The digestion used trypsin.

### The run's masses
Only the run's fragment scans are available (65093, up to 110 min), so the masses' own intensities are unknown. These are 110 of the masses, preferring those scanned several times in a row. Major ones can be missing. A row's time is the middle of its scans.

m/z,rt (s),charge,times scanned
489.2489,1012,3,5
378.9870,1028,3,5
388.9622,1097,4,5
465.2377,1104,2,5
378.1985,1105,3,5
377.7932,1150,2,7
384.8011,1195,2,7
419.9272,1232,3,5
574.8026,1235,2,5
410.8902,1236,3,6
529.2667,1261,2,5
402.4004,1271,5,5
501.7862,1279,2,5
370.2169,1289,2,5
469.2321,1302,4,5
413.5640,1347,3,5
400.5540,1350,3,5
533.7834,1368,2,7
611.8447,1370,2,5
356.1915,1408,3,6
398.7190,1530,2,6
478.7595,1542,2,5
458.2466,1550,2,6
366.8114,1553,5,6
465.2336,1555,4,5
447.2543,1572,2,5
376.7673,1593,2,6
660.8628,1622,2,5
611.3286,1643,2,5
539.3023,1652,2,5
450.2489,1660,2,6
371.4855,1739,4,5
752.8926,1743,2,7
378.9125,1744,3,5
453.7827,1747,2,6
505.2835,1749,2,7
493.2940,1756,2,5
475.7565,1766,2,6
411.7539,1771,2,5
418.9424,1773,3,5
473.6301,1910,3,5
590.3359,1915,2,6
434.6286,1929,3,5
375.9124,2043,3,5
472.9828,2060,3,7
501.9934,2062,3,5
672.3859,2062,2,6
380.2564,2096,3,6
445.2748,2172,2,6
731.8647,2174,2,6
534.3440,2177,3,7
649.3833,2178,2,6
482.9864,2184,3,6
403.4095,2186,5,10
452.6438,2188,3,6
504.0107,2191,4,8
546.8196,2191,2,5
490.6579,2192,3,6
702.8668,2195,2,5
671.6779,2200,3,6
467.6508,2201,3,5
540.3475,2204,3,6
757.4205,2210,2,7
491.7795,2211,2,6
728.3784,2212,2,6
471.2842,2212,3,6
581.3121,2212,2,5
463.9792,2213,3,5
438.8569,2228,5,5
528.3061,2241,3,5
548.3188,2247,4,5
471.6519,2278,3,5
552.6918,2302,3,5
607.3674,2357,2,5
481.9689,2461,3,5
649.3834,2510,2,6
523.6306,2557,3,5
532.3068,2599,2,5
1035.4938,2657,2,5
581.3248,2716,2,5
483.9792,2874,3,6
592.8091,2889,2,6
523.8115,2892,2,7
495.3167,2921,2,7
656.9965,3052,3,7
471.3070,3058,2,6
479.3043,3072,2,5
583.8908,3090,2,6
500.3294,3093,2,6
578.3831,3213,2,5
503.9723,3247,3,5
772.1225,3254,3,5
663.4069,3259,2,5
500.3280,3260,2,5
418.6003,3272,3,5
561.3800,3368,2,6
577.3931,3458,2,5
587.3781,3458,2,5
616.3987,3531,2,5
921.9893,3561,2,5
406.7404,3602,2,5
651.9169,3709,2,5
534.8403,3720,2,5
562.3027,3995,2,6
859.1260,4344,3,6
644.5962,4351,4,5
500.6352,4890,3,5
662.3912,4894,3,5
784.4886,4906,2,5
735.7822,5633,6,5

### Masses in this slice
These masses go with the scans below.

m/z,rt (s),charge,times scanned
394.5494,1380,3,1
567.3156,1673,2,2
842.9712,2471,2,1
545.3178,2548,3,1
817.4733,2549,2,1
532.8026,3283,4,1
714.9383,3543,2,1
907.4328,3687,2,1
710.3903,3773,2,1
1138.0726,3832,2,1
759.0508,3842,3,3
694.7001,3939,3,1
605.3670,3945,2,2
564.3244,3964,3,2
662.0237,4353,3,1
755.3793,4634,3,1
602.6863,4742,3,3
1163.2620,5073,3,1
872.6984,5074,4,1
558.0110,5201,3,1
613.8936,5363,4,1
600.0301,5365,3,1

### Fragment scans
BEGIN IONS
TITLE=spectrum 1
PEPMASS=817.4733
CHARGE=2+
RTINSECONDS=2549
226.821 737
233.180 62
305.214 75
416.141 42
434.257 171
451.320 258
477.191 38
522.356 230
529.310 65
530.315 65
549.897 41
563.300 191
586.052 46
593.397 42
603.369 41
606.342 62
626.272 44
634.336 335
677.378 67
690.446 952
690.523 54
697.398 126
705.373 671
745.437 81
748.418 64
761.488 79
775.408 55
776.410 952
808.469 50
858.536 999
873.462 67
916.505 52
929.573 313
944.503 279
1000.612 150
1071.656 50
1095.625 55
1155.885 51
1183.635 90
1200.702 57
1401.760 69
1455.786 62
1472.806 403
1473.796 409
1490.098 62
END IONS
Proposed sequence: (tmtpro)-Q(deam)EAAAPAPAAK(tmtpro) (confident)
Peak identities:
mz,ion
858.536,y6
690.446,y4
776.410,b5
705.373,b4
634.336,b3
929.573,y7
944.503,b7
451.320,y1
522.356,y2
563.300,b2
434.257,b1
1000.612,y8
1183.635,b10
761.488,y5
305.214,cleaved tag
873.462,b6
677.378,a4
748.418,a5
606.342,a3
1200.702,y10
916.505,a7
1071.656,y9
808.469,prec-H2O²⁺
593.397,y3

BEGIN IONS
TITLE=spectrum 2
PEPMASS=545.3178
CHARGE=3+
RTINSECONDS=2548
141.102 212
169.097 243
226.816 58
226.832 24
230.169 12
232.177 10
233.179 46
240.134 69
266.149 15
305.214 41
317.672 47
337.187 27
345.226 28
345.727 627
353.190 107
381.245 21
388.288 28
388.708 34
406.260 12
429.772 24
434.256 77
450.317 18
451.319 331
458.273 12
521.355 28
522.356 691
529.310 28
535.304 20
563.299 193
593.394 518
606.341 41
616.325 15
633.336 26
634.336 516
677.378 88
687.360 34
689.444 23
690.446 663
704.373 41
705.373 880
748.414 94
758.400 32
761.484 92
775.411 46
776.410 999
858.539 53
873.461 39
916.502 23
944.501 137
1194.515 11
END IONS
The same neutral mass as scan 1, at another charge and at about the same time. Recurring here: scan 1's b6, b7, y1, y2, y3, y4, y5 and y6.
Proposed sequence: (tmtpro)-Q(deam)EAAAPAPAAK(tmtpro) (confident)
Peak identities:
mz,ion
776.410,b5
705.373,b4
522.356,y2
690.446,y4
345.727,y4²⁺
593.394,y3
634.336,b3
451.319,y1
169.097,internal AP
141.102,internal AP-CO
563.299,b2
944.501,b7
748.414,a5
761.484,y5
677.378,a4
434.256,b1
240.134,internal AAP
858.539,y6
606.341,a3
305.214,cleaved tag
873.461,b6
687.360,b4-H2O
758.400,b5-H2O
337.187,internal APAP
429.772,y6²⁺
916.502,a7
381.245,y5²⁺
535.304,a2
266.149,internal PAP
616.325,b3-H2O
406.260,a1

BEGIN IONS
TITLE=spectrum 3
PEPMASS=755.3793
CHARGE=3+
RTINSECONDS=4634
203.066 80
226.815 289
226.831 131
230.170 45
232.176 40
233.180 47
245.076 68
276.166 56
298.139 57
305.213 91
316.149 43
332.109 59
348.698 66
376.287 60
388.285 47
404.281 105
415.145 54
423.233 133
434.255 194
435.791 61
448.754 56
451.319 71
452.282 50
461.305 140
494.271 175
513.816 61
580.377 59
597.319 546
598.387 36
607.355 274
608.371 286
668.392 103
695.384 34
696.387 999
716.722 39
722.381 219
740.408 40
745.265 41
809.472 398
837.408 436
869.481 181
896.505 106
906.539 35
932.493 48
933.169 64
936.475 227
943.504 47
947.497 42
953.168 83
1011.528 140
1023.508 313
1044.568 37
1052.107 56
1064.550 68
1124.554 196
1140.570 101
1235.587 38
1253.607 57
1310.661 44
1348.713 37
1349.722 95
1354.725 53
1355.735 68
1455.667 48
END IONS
Proposed sequence: (tmtpro)-EYVLSDETSVDDIAFTR (confident)
Peak identities:
mz,ion
696.387,b3
597.319,b2
837.408,y7
809.472,b4
1023.508,y9
607.355,y5
936.475,y8
722.381,y6
1124.554,y10
434.255,b1
494.271,y4
1011.528,b6
423.233,y3
896.505,b5
668.392,a3
1140.570,b7
305.213,cleaved tag
203.066,internal SD
245.076,internal DE
332.109,internal SDE
298.139,internal LSD-H2O
1253.607,y11
276.166,y2
1455.667,y13
316.149,internal LSD
1235.587,y11-H2O

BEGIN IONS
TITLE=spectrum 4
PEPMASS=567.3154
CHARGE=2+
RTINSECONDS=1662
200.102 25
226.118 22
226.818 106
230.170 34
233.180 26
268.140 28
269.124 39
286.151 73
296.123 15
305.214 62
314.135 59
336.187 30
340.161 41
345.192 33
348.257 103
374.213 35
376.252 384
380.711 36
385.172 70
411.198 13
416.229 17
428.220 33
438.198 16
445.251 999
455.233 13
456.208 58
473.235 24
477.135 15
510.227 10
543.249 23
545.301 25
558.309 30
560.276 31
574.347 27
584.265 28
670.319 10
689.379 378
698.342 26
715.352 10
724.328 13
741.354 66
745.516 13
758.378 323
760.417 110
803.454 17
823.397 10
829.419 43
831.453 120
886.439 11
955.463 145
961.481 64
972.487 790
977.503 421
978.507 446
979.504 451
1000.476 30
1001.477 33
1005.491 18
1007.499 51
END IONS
Proposed sequence: (tmtpro)-APTDAAQR (confident)
Peak identities:
mz,ion
445.251,y4
376.252,b1
689.379,b4
758.378,y7
831.453,b6
760.417,b5
348.257,a1
286.151,y2-NH3
385.172,internal PTDA
741.354,y7-NH3
305.214,cleaved tag
314.135,internal PTD
456.208,internal PTDAA
374.213,y3
428.220,y4-NH3
560.276,y5
558.309,prec-H2O²⁺
584.265,internal PTDAAQ
574.347,b3
200.102,internal AQ
543.249,y5-NH3
803.454,a6
296.123,internal PTD-H2O

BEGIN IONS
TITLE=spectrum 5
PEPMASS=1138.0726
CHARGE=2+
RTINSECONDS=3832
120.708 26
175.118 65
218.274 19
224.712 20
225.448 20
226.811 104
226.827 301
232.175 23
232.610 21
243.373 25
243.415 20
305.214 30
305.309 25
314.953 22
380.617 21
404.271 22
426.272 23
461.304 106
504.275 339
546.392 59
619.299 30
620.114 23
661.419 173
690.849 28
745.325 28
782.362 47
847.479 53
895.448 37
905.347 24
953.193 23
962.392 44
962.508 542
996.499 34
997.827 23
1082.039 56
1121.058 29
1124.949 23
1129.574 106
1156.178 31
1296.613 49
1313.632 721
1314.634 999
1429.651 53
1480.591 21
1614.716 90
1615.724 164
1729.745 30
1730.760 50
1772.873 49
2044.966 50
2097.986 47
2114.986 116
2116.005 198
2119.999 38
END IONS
Proposed sequence: LK(tmtpro)DGEDPGYTLYDLSER (confident)
Peak identities:
mz,ion
1314.634,y11 iso1
1313.632,y11
962.508,b6
504.275,y4
661.419,b3
1615.724,y14 iso1
1614.716,y14
175.118,y1
546.392,b2
847.479,b5
1730.760,y15 iso1
1296.613,y11-NH3
782.362,y6
895.448,y7
996.499,y8
619.299,y5
1729.745,y15
305.214,cleaved tag
690.849,b10²⁺

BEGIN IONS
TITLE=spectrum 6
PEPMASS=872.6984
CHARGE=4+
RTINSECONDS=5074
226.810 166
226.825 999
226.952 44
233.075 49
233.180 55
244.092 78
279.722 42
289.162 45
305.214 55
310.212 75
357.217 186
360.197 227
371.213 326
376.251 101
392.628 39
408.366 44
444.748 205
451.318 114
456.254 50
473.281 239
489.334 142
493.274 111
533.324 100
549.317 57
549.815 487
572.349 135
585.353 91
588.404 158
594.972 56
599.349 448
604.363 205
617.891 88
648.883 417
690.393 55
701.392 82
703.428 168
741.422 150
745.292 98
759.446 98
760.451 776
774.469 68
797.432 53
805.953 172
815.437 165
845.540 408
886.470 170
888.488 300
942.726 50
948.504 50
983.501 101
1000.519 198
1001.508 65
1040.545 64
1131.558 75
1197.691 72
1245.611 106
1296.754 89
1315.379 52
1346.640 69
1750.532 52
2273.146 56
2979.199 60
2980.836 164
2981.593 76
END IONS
Proposed sequence: (tmtpro)-LDAHFPLVVWQTGSGTQTNMNANEVIANR (confident)
Peak identities:
mz,ion
549.815,b7²⁺
599.349,b8²⁺
648.883,b9²⁺
371.213,b4²⁺
888.488,b5
473.281,y4
360.197,y3
604.363,b3
444.748,b5²⁺
1000.519,y9
805.953,b11²⁺
886.470,y8
815.437,y7
741.422,b4
572.349,y5
493.274,b6²⁺
1245.611,y11
533.324,b2
1296.754,b9
701.392,y6
244.092,internal NE
1131.558,y10
310.212,internal PLV
1197.691,b8
1346.640,y12
305.214,cleaved tag
797.432,y7-H2O
948.504,b15-NH3²⁺
456.254,y4-NH3
289.162,y2

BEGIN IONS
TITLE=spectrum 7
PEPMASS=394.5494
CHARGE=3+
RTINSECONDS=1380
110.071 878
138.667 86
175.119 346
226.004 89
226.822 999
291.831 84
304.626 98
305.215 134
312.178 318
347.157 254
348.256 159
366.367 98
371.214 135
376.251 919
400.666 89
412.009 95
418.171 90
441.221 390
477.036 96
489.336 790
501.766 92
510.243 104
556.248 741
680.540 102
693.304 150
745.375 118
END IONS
Proposed sequence: (tmtpro)-ALHN(deam)EHR (confident)
Peak identities:
mz,ion
376.251,b1
110.071,imm H
489.336,b2
556.248,y4
441.221,y3
175.119,y1
312.178,y2
347.157,y5²⁺
348.256,a1
693.304,y5
371.214,b4²⁺
305.215,cleaved tag

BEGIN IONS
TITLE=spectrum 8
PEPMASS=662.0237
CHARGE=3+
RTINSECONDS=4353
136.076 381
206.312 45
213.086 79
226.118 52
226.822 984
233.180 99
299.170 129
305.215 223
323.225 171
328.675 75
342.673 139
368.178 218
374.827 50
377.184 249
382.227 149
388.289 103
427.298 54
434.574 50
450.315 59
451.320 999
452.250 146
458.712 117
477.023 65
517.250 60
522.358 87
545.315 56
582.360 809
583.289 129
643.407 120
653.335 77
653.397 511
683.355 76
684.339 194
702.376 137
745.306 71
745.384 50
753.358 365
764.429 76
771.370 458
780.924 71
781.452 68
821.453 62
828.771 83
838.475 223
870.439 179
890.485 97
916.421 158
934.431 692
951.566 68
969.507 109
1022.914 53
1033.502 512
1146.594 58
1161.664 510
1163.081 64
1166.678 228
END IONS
Proposed sequence: (tmtpro)-M(ox)MTSYVIGQAMK(tmtpro) (fairly confident); else (tmtpro)-MM(ox)TSYVIGQAMK(tmtpro) (doubtful)
Peak identities, assuming the first:
mz,ion
451.320,y1
582.360,y2
934.431,b5
1033.502,b6
653.397,y3
771.370,b4
136.076,imm Y
753.358,b4-H2O
838.475,y5
305.215,cleaved tag
684.339,b3
870.439,b5-CH4SO
916.421,b5-H2O
452.250,b1
583.289,b2
299.170,internal IGQ
969.507,b6-CH4SO
764.429,y4-NH3
781.452,y4
951.566,y6
821.453,y5-NH3
1146.594,b7

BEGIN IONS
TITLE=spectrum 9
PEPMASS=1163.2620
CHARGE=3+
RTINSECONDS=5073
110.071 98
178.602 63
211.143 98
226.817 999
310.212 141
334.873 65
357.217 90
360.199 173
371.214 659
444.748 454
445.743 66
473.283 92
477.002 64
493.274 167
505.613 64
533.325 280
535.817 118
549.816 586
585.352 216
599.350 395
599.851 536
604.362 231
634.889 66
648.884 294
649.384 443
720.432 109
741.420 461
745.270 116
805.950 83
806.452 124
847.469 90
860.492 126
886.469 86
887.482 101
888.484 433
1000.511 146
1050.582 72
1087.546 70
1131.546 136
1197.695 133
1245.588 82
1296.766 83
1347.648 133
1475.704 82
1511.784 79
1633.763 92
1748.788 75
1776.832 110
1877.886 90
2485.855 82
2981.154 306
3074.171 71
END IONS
Same neutral mass as scan 6, at another charge and at about the same time. The peaks in common include scan 6's b9²⁺, b11²⁺, y3, y4, y8, y9, y10 and y11.
Proposed sequence: (tmtpro)-LDAHFPLVVWQTGSGTQTNMNANEVIANR (confident)
Peak identities:
mz,ion
371.214,b4²⁺
549.816,b7²⁺
599.851,b8²⁺ iso1
741.420,b4
444.748,b5²⁺
649.384,b9²⁺ iso1
888.484,b5
599.350,b8²⁺
648.884,b9²⁺
533.325,b2
604.362,b3
360.199,y3
493.274,b6²⁺
1000.511,y9
310.212,internal PLV
1131.546,y10
1197.695,b8
860.492,a5
806.452,b11²⁺ iso1
1776.832,y17
110.071,imm H
211.143,internal PL
473.283,y4
1877.886,y18
847.469,b12-H2O²⁺
886.469,y8
1296.766,b9
805.950,b11²⁺
1245.588,y11

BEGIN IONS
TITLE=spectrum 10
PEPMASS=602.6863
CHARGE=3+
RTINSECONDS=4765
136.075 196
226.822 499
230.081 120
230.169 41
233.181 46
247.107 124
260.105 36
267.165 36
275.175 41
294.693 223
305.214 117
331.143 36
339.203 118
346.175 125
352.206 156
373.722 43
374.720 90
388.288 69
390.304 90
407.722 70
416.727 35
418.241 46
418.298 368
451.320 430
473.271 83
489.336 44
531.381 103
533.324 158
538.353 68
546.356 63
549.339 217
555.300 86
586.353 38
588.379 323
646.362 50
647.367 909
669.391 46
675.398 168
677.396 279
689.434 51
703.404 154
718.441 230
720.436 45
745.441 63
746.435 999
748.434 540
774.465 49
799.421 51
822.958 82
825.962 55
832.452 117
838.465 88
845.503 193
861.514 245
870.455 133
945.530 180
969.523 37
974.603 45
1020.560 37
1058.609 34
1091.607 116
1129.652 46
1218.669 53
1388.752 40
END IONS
Proposed sequence: (tmtpro)-IMQAILEDHK(tmtpro) (confident)
Peak identities:
mz,ion
748.434,b4
451.320,y1
418.298,b1
588.379,y2
677.396,b3
861.514,b5
294.693,y2²⁺
549.339,b2
945.530,y5
352.206,y3²⁺
703.404,y3
305.214,cleaved tag
832.452,y4
390.304,a1
473.271,y5²⁺
407.722,y4-H2O²⁺
1218.669,b8
1129.652,y7
720.436,a4
974.603,b6
1388.752,y9
331.143,internal MQA
416.727,y4²⁺
1058.609,y6
Probable second peptide in the scan: (tmtpro)-LQEYVAMLHTAAR (3+, m/z 603.00): y4 418.241, b2 546.356, y5 555.300, b3 675.398, y7 799.421, b4 838.465, y8 870.455, y9 969.523

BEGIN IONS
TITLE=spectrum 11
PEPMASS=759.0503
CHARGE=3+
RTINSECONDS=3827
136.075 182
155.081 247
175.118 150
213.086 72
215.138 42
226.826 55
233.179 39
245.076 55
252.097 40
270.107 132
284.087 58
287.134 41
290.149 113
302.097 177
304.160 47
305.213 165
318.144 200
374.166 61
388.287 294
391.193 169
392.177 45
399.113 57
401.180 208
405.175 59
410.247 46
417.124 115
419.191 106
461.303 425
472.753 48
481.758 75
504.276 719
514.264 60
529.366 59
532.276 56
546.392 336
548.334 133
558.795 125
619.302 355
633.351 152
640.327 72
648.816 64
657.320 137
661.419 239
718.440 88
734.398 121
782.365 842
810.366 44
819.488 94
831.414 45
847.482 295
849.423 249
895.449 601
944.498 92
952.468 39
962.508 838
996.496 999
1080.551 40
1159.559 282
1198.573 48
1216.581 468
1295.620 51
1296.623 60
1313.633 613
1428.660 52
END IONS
The same neutral mass as scan 5, at another charge and at about the same time. The peaks in common include scan 5's b6, y1, y4, y5, y6, y7, y8 and y11.
Proposed sequence: LK(tmtpro)DGEDPGYTLYDLSER (confident)
Peak identities:
mz,ion
996.496,y8
782.365,y6
962.508,b6
504.276,y4
1313.633,y11
895.449,y7
1216.581,y10
619.302,y5
546.392,b2
847.482,b5
1159.559,y9
155.081,internal PG
661.419,b3
318.144,internal PGY
136.075,imm Y
302.097,internal DGE
391.193,y3
305.213,cleaved tag
175.118,y1
657.320,y11²⁺
548.334,internal K(tmtpro)D
270.107,internal DPG
558.795,b8²⁺
734.398,internal K(tmtpro)DGE
417.124,internal DGED
419.191,internal PGYT
819.488,a5
944.498,b6-H2O
718.440,b4
481.758,b6²⁺
213.086,internal DP
640.327,b9²⁺
374.166,y3-NH3
1296.623,y11-H2O iso1
529.366,b2-NH3
284.087,internal DGE-H2O
532.276,internal PGYTL
245.076,internal ED
1428.660,y12
1295.620,y11-H2O
472.753,b6-H2O²⁺
1198.573,y10-H2O
304.160,y2
392.177,internal LYD
215.138,internal TL
287.134,y2-NH3

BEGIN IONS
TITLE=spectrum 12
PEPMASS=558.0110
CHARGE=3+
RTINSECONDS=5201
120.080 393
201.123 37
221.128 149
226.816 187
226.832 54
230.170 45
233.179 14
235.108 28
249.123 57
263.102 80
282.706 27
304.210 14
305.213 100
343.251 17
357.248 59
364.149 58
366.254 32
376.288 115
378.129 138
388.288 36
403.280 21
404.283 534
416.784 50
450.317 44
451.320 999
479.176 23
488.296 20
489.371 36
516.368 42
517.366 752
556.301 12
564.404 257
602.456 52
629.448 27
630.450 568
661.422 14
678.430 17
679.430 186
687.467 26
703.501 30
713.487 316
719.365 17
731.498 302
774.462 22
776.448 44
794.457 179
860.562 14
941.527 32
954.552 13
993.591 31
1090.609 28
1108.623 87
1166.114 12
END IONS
Proposed sequence: (tmtpro)-VILTFDDLK(tmtpro) (confident)
Peak identities:
mz,ion
451.320,y1
517.366,b2
630.450,b3
404.283,b1
120.080,imm F
713.487,b4-H2O
731.498,b4
564.404,y2
679.430,y3
794.457,y4
221.128,internal TF-CO
378.129,internal FDD
376.288,a1
305.213,cleaved tag
1108.623,b7
263.102,internal FD
364.149,internal TFD
249.123,internal TF
602.456,a3
776.448,y4-H2O
489.371,a2
941.527,y5
993.591,b6
703.501,a4
1090.609,b7-H2O
235.108,internal FD-CO
282.706,y2²⁺
479.176,internal TFDD
661.422,y3-H2O
860.562,b5-H2O

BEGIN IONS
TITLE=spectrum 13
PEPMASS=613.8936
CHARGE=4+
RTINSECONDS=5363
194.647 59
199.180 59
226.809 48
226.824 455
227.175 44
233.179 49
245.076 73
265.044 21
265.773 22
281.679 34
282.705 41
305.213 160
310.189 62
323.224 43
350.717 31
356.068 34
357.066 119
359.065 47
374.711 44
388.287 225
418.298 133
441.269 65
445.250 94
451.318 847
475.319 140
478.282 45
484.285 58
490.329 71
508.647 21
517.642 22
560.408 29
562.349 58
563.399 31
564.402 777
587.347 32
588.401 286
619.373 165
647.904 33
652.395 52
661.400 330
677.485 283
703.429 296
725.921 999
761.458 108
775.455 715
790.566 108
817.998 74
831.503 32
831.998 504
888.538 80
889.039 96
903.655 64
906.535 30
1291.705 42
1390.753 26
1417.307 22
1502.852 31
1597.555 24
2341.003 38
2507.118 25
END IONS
Proposed sequence: (tmtpro)-LGLDEGK(tmtpro)EVLILLK(tmtpro) (confident)
Peak identities:
mz,ion
725.921,b8²⁺
451.318,y1
564.402,y2
775.455,b9²⁺
831.998,b10²⁺
661.400,b7²⁺
703.429,b4
588.401,b3
677.485,y3
619.373,internal EGK(tmtpro)
305.213,cleaved tag
475.319,b2
418.298,b1
790.566,y4
889.039,b11²⁺ iso1
888.538,b11²⁺
245.076,internal DE
490.329,internal GK(tmtpro)
903.655,y5
199.180,internal LI-CO
562.349,internal K(tmtpro)E
652.395,b7-H2O²⁺
227.175,internal LI
282.705,y2²⁺
560.408,a3

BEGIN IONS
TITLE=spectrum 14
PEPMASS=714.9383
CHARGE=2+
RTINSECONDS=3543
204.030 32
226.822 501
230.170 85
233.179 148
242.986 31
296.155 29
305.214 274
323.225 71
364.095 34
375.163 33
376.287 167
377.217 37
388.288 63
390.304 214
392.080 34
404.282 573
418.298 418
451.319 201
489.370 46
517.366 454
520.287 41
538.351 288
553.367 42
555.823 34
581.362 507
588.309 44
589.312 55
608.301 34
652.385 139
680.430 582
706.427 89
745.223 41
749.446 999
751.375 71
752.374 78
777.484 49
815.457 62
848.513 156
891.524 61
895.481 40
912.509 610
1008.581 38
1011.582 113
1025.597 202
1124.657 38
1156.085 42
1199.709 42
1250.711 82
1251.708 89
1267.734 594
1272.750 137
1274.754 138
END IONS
Proposed sequence: (tmtpro)-IYVPNSK(tmtpro) (confident)
Peak identities:
mz,ion
749.446,y4
680.430,b3
581.362,b2
418.298,b1
538.351,y2
305.214,cleaved tag
390.304,a1
451.319,y1
848.513,y5
1011.582,y6
706.427,prec-NH3²⁺
891.524,b5
777.484,b4
553.367,a2

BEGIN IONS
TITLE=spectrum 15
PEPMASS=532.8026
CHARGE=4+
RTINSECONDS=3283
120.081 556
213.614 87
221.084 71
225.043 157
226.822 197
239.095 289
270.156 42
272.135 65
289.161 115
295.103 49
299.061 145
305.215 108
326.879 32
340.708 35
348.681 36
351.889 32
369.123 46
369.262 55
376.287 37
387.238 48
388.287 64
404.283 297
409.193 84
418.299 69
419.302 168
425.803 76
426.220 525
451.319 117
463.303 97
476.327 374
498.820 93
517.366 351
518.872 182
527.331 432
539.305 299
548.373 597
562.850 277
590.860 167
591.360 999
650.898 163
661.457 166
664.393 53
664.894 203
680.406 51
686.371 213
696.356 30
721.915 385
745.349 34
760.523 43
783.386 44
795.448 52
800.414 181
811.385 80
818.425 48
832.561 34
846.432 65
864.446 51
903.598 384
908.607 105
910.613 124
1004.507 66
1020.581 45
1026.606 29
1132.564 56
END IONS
Proposed sequence: (tmtpro)-K(tmtpro)TSAGAGFNFIHNR (confident)
Peak identities:
mz,ion
591.360,b7²⁺
120.081,imm F
426.220,y3
527.331,b5²⁺
721.915,b9²⁺
539.305,y4
562.850,b6²⁺
686.371,y5
664.894,b8²⁺
800.414,y6
289.161,y2
305.215,cleaved tag
463.303,b3²⁺
498.820,b4²⁺
213.614,y3²⁺
409.193,y3-NH3
1004.507,y8
272.135,y2-NH3
1132.564,y10
369.262,b1²⁺
795.448,b10²⁺
783.386,y6-NH3
270.156,y4²⁺

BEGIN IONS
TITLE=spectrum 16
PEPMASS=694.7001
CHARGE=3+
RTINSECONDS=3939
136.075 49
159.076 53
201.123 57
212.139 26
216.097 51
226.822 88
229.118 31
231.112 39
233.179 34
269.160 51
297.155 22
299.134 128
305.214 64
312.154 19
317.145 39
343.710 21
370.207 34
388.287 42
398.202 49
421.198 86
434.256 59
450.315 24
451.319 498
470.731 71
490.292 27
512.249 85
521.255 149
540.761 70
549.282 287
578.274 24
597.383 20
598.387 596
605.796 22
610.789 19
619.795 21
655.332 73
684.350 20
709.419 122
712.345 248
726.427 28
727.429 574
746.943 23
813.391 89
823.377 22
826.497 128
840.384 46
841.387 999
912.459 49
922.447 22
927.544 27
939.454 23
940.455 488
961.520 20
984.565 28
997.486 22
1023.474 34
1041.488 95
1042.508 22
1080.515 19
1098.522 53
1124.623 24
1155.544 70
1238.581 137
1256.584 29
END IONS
Proposed sequence: (tmtpro)-EDYEVTGGTVEFK(tmtpro) (confident)
Peak identities:
mz,ion
841.387,b4
598.387,y2
727.429,y3
451.319,y1
940.455,b5
549.282,b2
712.345,b3
1238.581,b9-H2O
826.497,y4
709.419,y3-H2O
813.391,a4
1155.544,b8
305.214,cleaved tag
434.256,b1
201.123,internal VT
1098.522,b7
159.076,internal TG
216.097,internal TGG
136.075,imm Y
912.459,a5
317.145,internal TGGT
229.118,internal EV
1256.584,b9
984.565,y6
927.544,y5
1124.623,y8-H2O
922.447,b5-H2O
823.377,b4-H2O
684.350,a3
1080.515,b7-H2O

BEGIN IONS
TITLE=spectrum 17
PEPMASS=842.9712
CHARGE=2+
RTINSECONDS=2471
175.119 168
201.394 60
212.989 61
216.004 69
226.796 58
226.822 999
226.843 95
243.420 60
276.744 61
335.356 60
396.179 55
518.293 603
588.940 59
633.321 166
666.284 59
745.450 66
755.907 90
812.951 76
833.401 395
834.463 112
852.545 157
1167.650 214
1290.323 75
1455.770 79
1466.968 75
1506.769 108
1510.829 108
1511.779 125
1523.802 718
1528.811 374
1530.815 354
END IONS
Proposed sequence: (tmtpro)-K(tmtpro)DAEDTLER (confident)
Peak identities:
mz,ion
518.293,y4
833.401,y7
1167.650,b5
175.119,y1
633.321,y5
852.545,b2
834.463,prec-NH3²⁺
1510.829,b8
755.907,b8²⁺

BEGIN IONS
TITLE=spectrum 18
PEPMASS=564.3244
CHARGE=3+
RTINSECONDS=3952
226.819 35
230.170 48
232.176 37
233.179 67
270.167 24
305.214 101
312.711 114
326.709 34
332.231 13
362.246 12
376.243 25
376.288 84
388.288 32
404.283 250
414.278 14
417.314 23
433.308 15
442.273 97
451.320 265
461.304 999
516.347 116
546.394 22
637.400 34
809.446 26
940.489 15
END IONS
Proposed sequence: (tmtpro)-HPLVMGN(deam)WK(tmtpro) (fairly confident)
Peak identities:
mz,ion
451.320,y1
305.214,cleaved tag
442.273,b1
637.400,y2
326.709,b3²⁺
809.446,y4
376.243,b4²⁺
270.167,b2²⁺
940.489,y5
433.308,y1-H2O
414.278,a1

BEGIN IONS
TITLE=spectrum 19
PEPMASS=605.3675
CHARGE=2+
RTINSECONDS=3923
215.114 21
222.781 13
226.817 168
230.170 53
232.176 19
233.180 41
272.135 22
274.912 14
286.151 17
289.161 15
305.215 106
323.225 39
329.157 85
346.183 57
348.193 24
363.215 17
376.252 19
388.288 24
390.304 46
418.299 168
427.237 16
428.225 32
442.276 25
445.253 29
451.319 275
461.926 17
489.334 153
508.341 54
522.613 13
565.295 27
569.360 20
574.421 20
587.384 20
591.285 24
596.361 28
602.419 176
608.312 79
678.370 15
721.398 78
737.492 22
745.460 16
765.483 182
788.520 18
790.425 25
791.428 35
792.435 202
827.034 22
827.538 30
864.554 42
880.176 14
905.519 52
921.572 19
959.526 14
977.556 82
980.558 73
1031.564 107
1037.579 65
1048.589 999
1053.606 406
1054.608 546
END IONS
Proposed sequence: (tmtpro)-LAIYVGGGR (confident)
Peak identities:
mz,ion
792.435,y8
765.483,b4
602.419,b3
418.299,b1
489.334,b2
305.215,cleaved tag
329.157,y4-NH3
608.312,y6
721.398,y7
346.183,y4
390.304,a1
864.554,b5
428.225,y5-NH3
445.253,y5
596.361,prec-H2O²⁺
348.193,internal AIY
591.285,y6-NH3
737.492,a4
272.135,y3-NH3
215.114,y2-NH3
574.421,a3
921.572,b6
289.161,y3

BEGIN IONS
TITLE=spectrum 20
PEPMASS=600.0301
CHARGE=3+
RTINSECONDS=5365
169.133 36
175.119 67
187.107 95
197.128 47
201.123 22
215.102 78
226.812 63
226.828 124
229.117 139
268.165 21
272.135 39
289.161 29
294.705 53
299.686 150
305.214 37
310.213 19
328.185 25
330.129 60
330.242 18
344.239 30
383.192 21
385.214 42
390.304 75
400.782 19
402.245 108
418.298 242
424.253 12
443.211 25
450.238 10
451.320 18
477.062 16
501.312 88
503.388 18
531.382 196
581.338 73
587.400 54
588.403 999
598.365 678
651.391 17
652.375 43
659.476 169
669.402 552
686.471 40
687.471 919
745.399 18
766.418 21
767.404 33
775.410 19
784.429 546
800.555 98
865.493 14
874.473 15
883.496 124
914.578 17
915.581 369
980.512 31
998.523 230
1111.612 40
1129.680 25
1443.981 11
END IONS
Proposed sequence: (tmtpro)-LLGVLDVDAPVLNR (confident)
Peak identities:
mz,ion
588.403,b3
687.471,b4
598.365,y5
669.402,y6
784.429,y7
915.581,b6
418.298,b1
998.523,y9
531.382,b2
659.476,a4
299.686,y5²⁺
229.117,internal LD
883.496,y8
402.245,y3
800.555,b5
187.107,internal DV-CO
501.312,y4
215.102,internal DV
390.304,a1
581.338,y5-NH3
175.119,y1
330.129,internal DVD
197.128,internal PV
652.375,y6-NH3
385.214,y3-NH3
1111.612,y10
272.135,y2-NH3
305.214,cleaved tag
169.133,internal PV-CO
767.404,y7-NH3
980.512,y9-H2O
289.161,y2
1129.680,b8
328.185,internal VLD
443.211,internal LDVD
201.123,internal LD-CO
268.165,internal APV
766.418,y7-H2O
383.192,internal VDAP
310.213,internal PVL
503.388,a2
865.493,y8-H2O
424.253,internal PVLN

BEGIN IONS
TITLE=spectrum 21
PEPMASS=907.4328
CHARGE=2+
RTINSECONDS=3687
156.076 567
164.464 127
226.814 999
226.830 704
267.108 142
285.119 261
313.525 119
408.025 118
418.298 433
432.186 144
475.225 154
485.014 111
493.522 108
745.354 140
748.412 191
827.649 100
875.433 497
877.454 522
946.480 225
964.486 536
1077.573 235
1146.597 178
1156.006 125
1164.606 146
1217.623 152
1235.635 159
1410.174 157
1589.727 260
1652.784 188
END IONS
Proposed sequence: (tmtpro)-ISNEESISAM(ox)FEH (confident)
Peak identities:
mz,ion
156.076,y1
964.486,b6
877.454,b5
875.433,prec-CH4SO²⁺
418.298,b1
285.119,y2
1077.573,b7
946.480,b6-H2O
748.412,b4
1146.597,b8-H2O
1235.635,b9
1217.623,b9-H2O
1164.606,b8
432.186,y3
267.108,y2-H2O

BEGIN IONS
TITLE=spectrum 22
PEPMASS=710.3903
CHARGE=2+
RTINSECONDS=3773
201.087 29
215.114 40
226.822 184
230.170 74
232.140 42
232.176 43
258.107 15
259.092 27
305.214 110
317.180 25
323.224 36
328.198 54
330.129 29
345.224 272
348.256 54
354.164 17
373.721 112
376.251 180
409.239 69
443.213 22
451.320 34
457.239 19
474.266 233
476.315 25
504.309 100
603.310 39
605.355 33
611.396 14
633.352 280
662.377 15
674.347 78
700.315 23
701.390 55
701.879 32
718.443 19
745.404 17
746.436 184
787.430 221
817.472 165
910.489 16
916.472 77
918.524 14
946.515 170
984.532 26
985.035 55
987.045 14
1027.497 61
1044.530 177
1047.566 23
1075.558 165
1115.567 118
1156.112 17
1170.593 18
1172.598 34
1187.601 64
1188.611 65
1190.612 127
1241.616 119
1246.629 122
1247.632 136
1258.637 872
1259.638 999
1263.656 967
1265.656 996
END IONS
Proposed sequence: (tmtpro)-AQELAEELGR (confident)
Peak identities:
mz,ion
633.352,b3
345.224,y3
474.266,y4
787.430,y7
746.436,b4
376.251,b1
1044.530,y9
946.515,b6
817.472,b5
1075.558,b7
305.214,cleaved tag
504.309,b2
674.347,y6
916.472,y8
1027.497,y9-NH3
701.390,prec-H2O²⁺
328.198,y3-NH3
348.256,a1
232.140,y2
215.114,y2-NH3
603.310,y5
605.355,a3
701.879,prec-NH3²⁺
330.129,internal AEE
476.315,a2
1047.566,a7
443.213,internal ELAE
457.239,y4-NH3
718.443,a4
918.524,a6

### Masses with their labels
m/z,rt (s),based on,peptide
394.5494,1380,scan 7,(tmtpro)-ALHN(deam)EHR
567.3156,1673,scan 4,(tmtpro)-APTDAAQR
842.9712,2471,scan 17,(tmtpro)-K(tmtpro)DAEDTLER
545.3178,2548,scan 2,(tmtpro)-Q(deam)EAAAPAPAAK(tmtpro)
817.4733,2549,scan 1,(tmtpro)-Q(deam)EAAAPAPAAK(tmtpro)
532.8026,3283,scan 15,(tmtpro)-K(tmtpro)TSAGAGFNFIHNR
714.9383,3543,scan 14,(tmtpro)-IYVPNSK(tmtpro)
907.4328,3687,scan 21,(tmtpro)-ISNEESISAM(ox)FEH
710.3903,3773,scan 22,(tmtpro)-AQELAEELGR
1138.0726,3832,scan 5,LK(tmtpro)DGEDPGYTLYDLSER
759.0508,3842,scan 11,LK(tmtpro)DGEDPGYTLYDLSER
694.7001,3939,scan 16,(tmtpro)-EDYEVTGGTVEFK(tmtpro)
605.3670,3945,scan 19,(tmtpro)-LAIYVGGGR
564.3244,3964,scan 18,(tmtpro)-HPLVMGN(deam)WK(tmtpro)
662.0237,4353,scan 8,(tmtpro)-M(ox)MTSYVIGQAMK(tmtpro) (site uncertain)
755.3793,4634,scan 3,(tmtpro)-EYVLSDETSVDDIAFTR
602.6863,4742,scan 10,(tmtpro)-IMQAILEDHK(tmtpro)
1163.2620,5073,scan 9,(tmtpro)-LDAHFPLVVWQTGSGTQTNMNANEVIANR
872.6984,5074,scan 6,(tmtpro)-LDAHFPLVVWQTGSGTQTNMNANEVIANR
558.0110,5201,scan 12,(tmtpro)-VILTFDDLK(tmtpro)
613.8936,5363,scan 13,(tmtpro)-LGLDEGK(tmtpro)EVLILLK(tmtpro)
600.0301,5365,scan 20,(tmtpro)-LLGVLDVDAPVLNR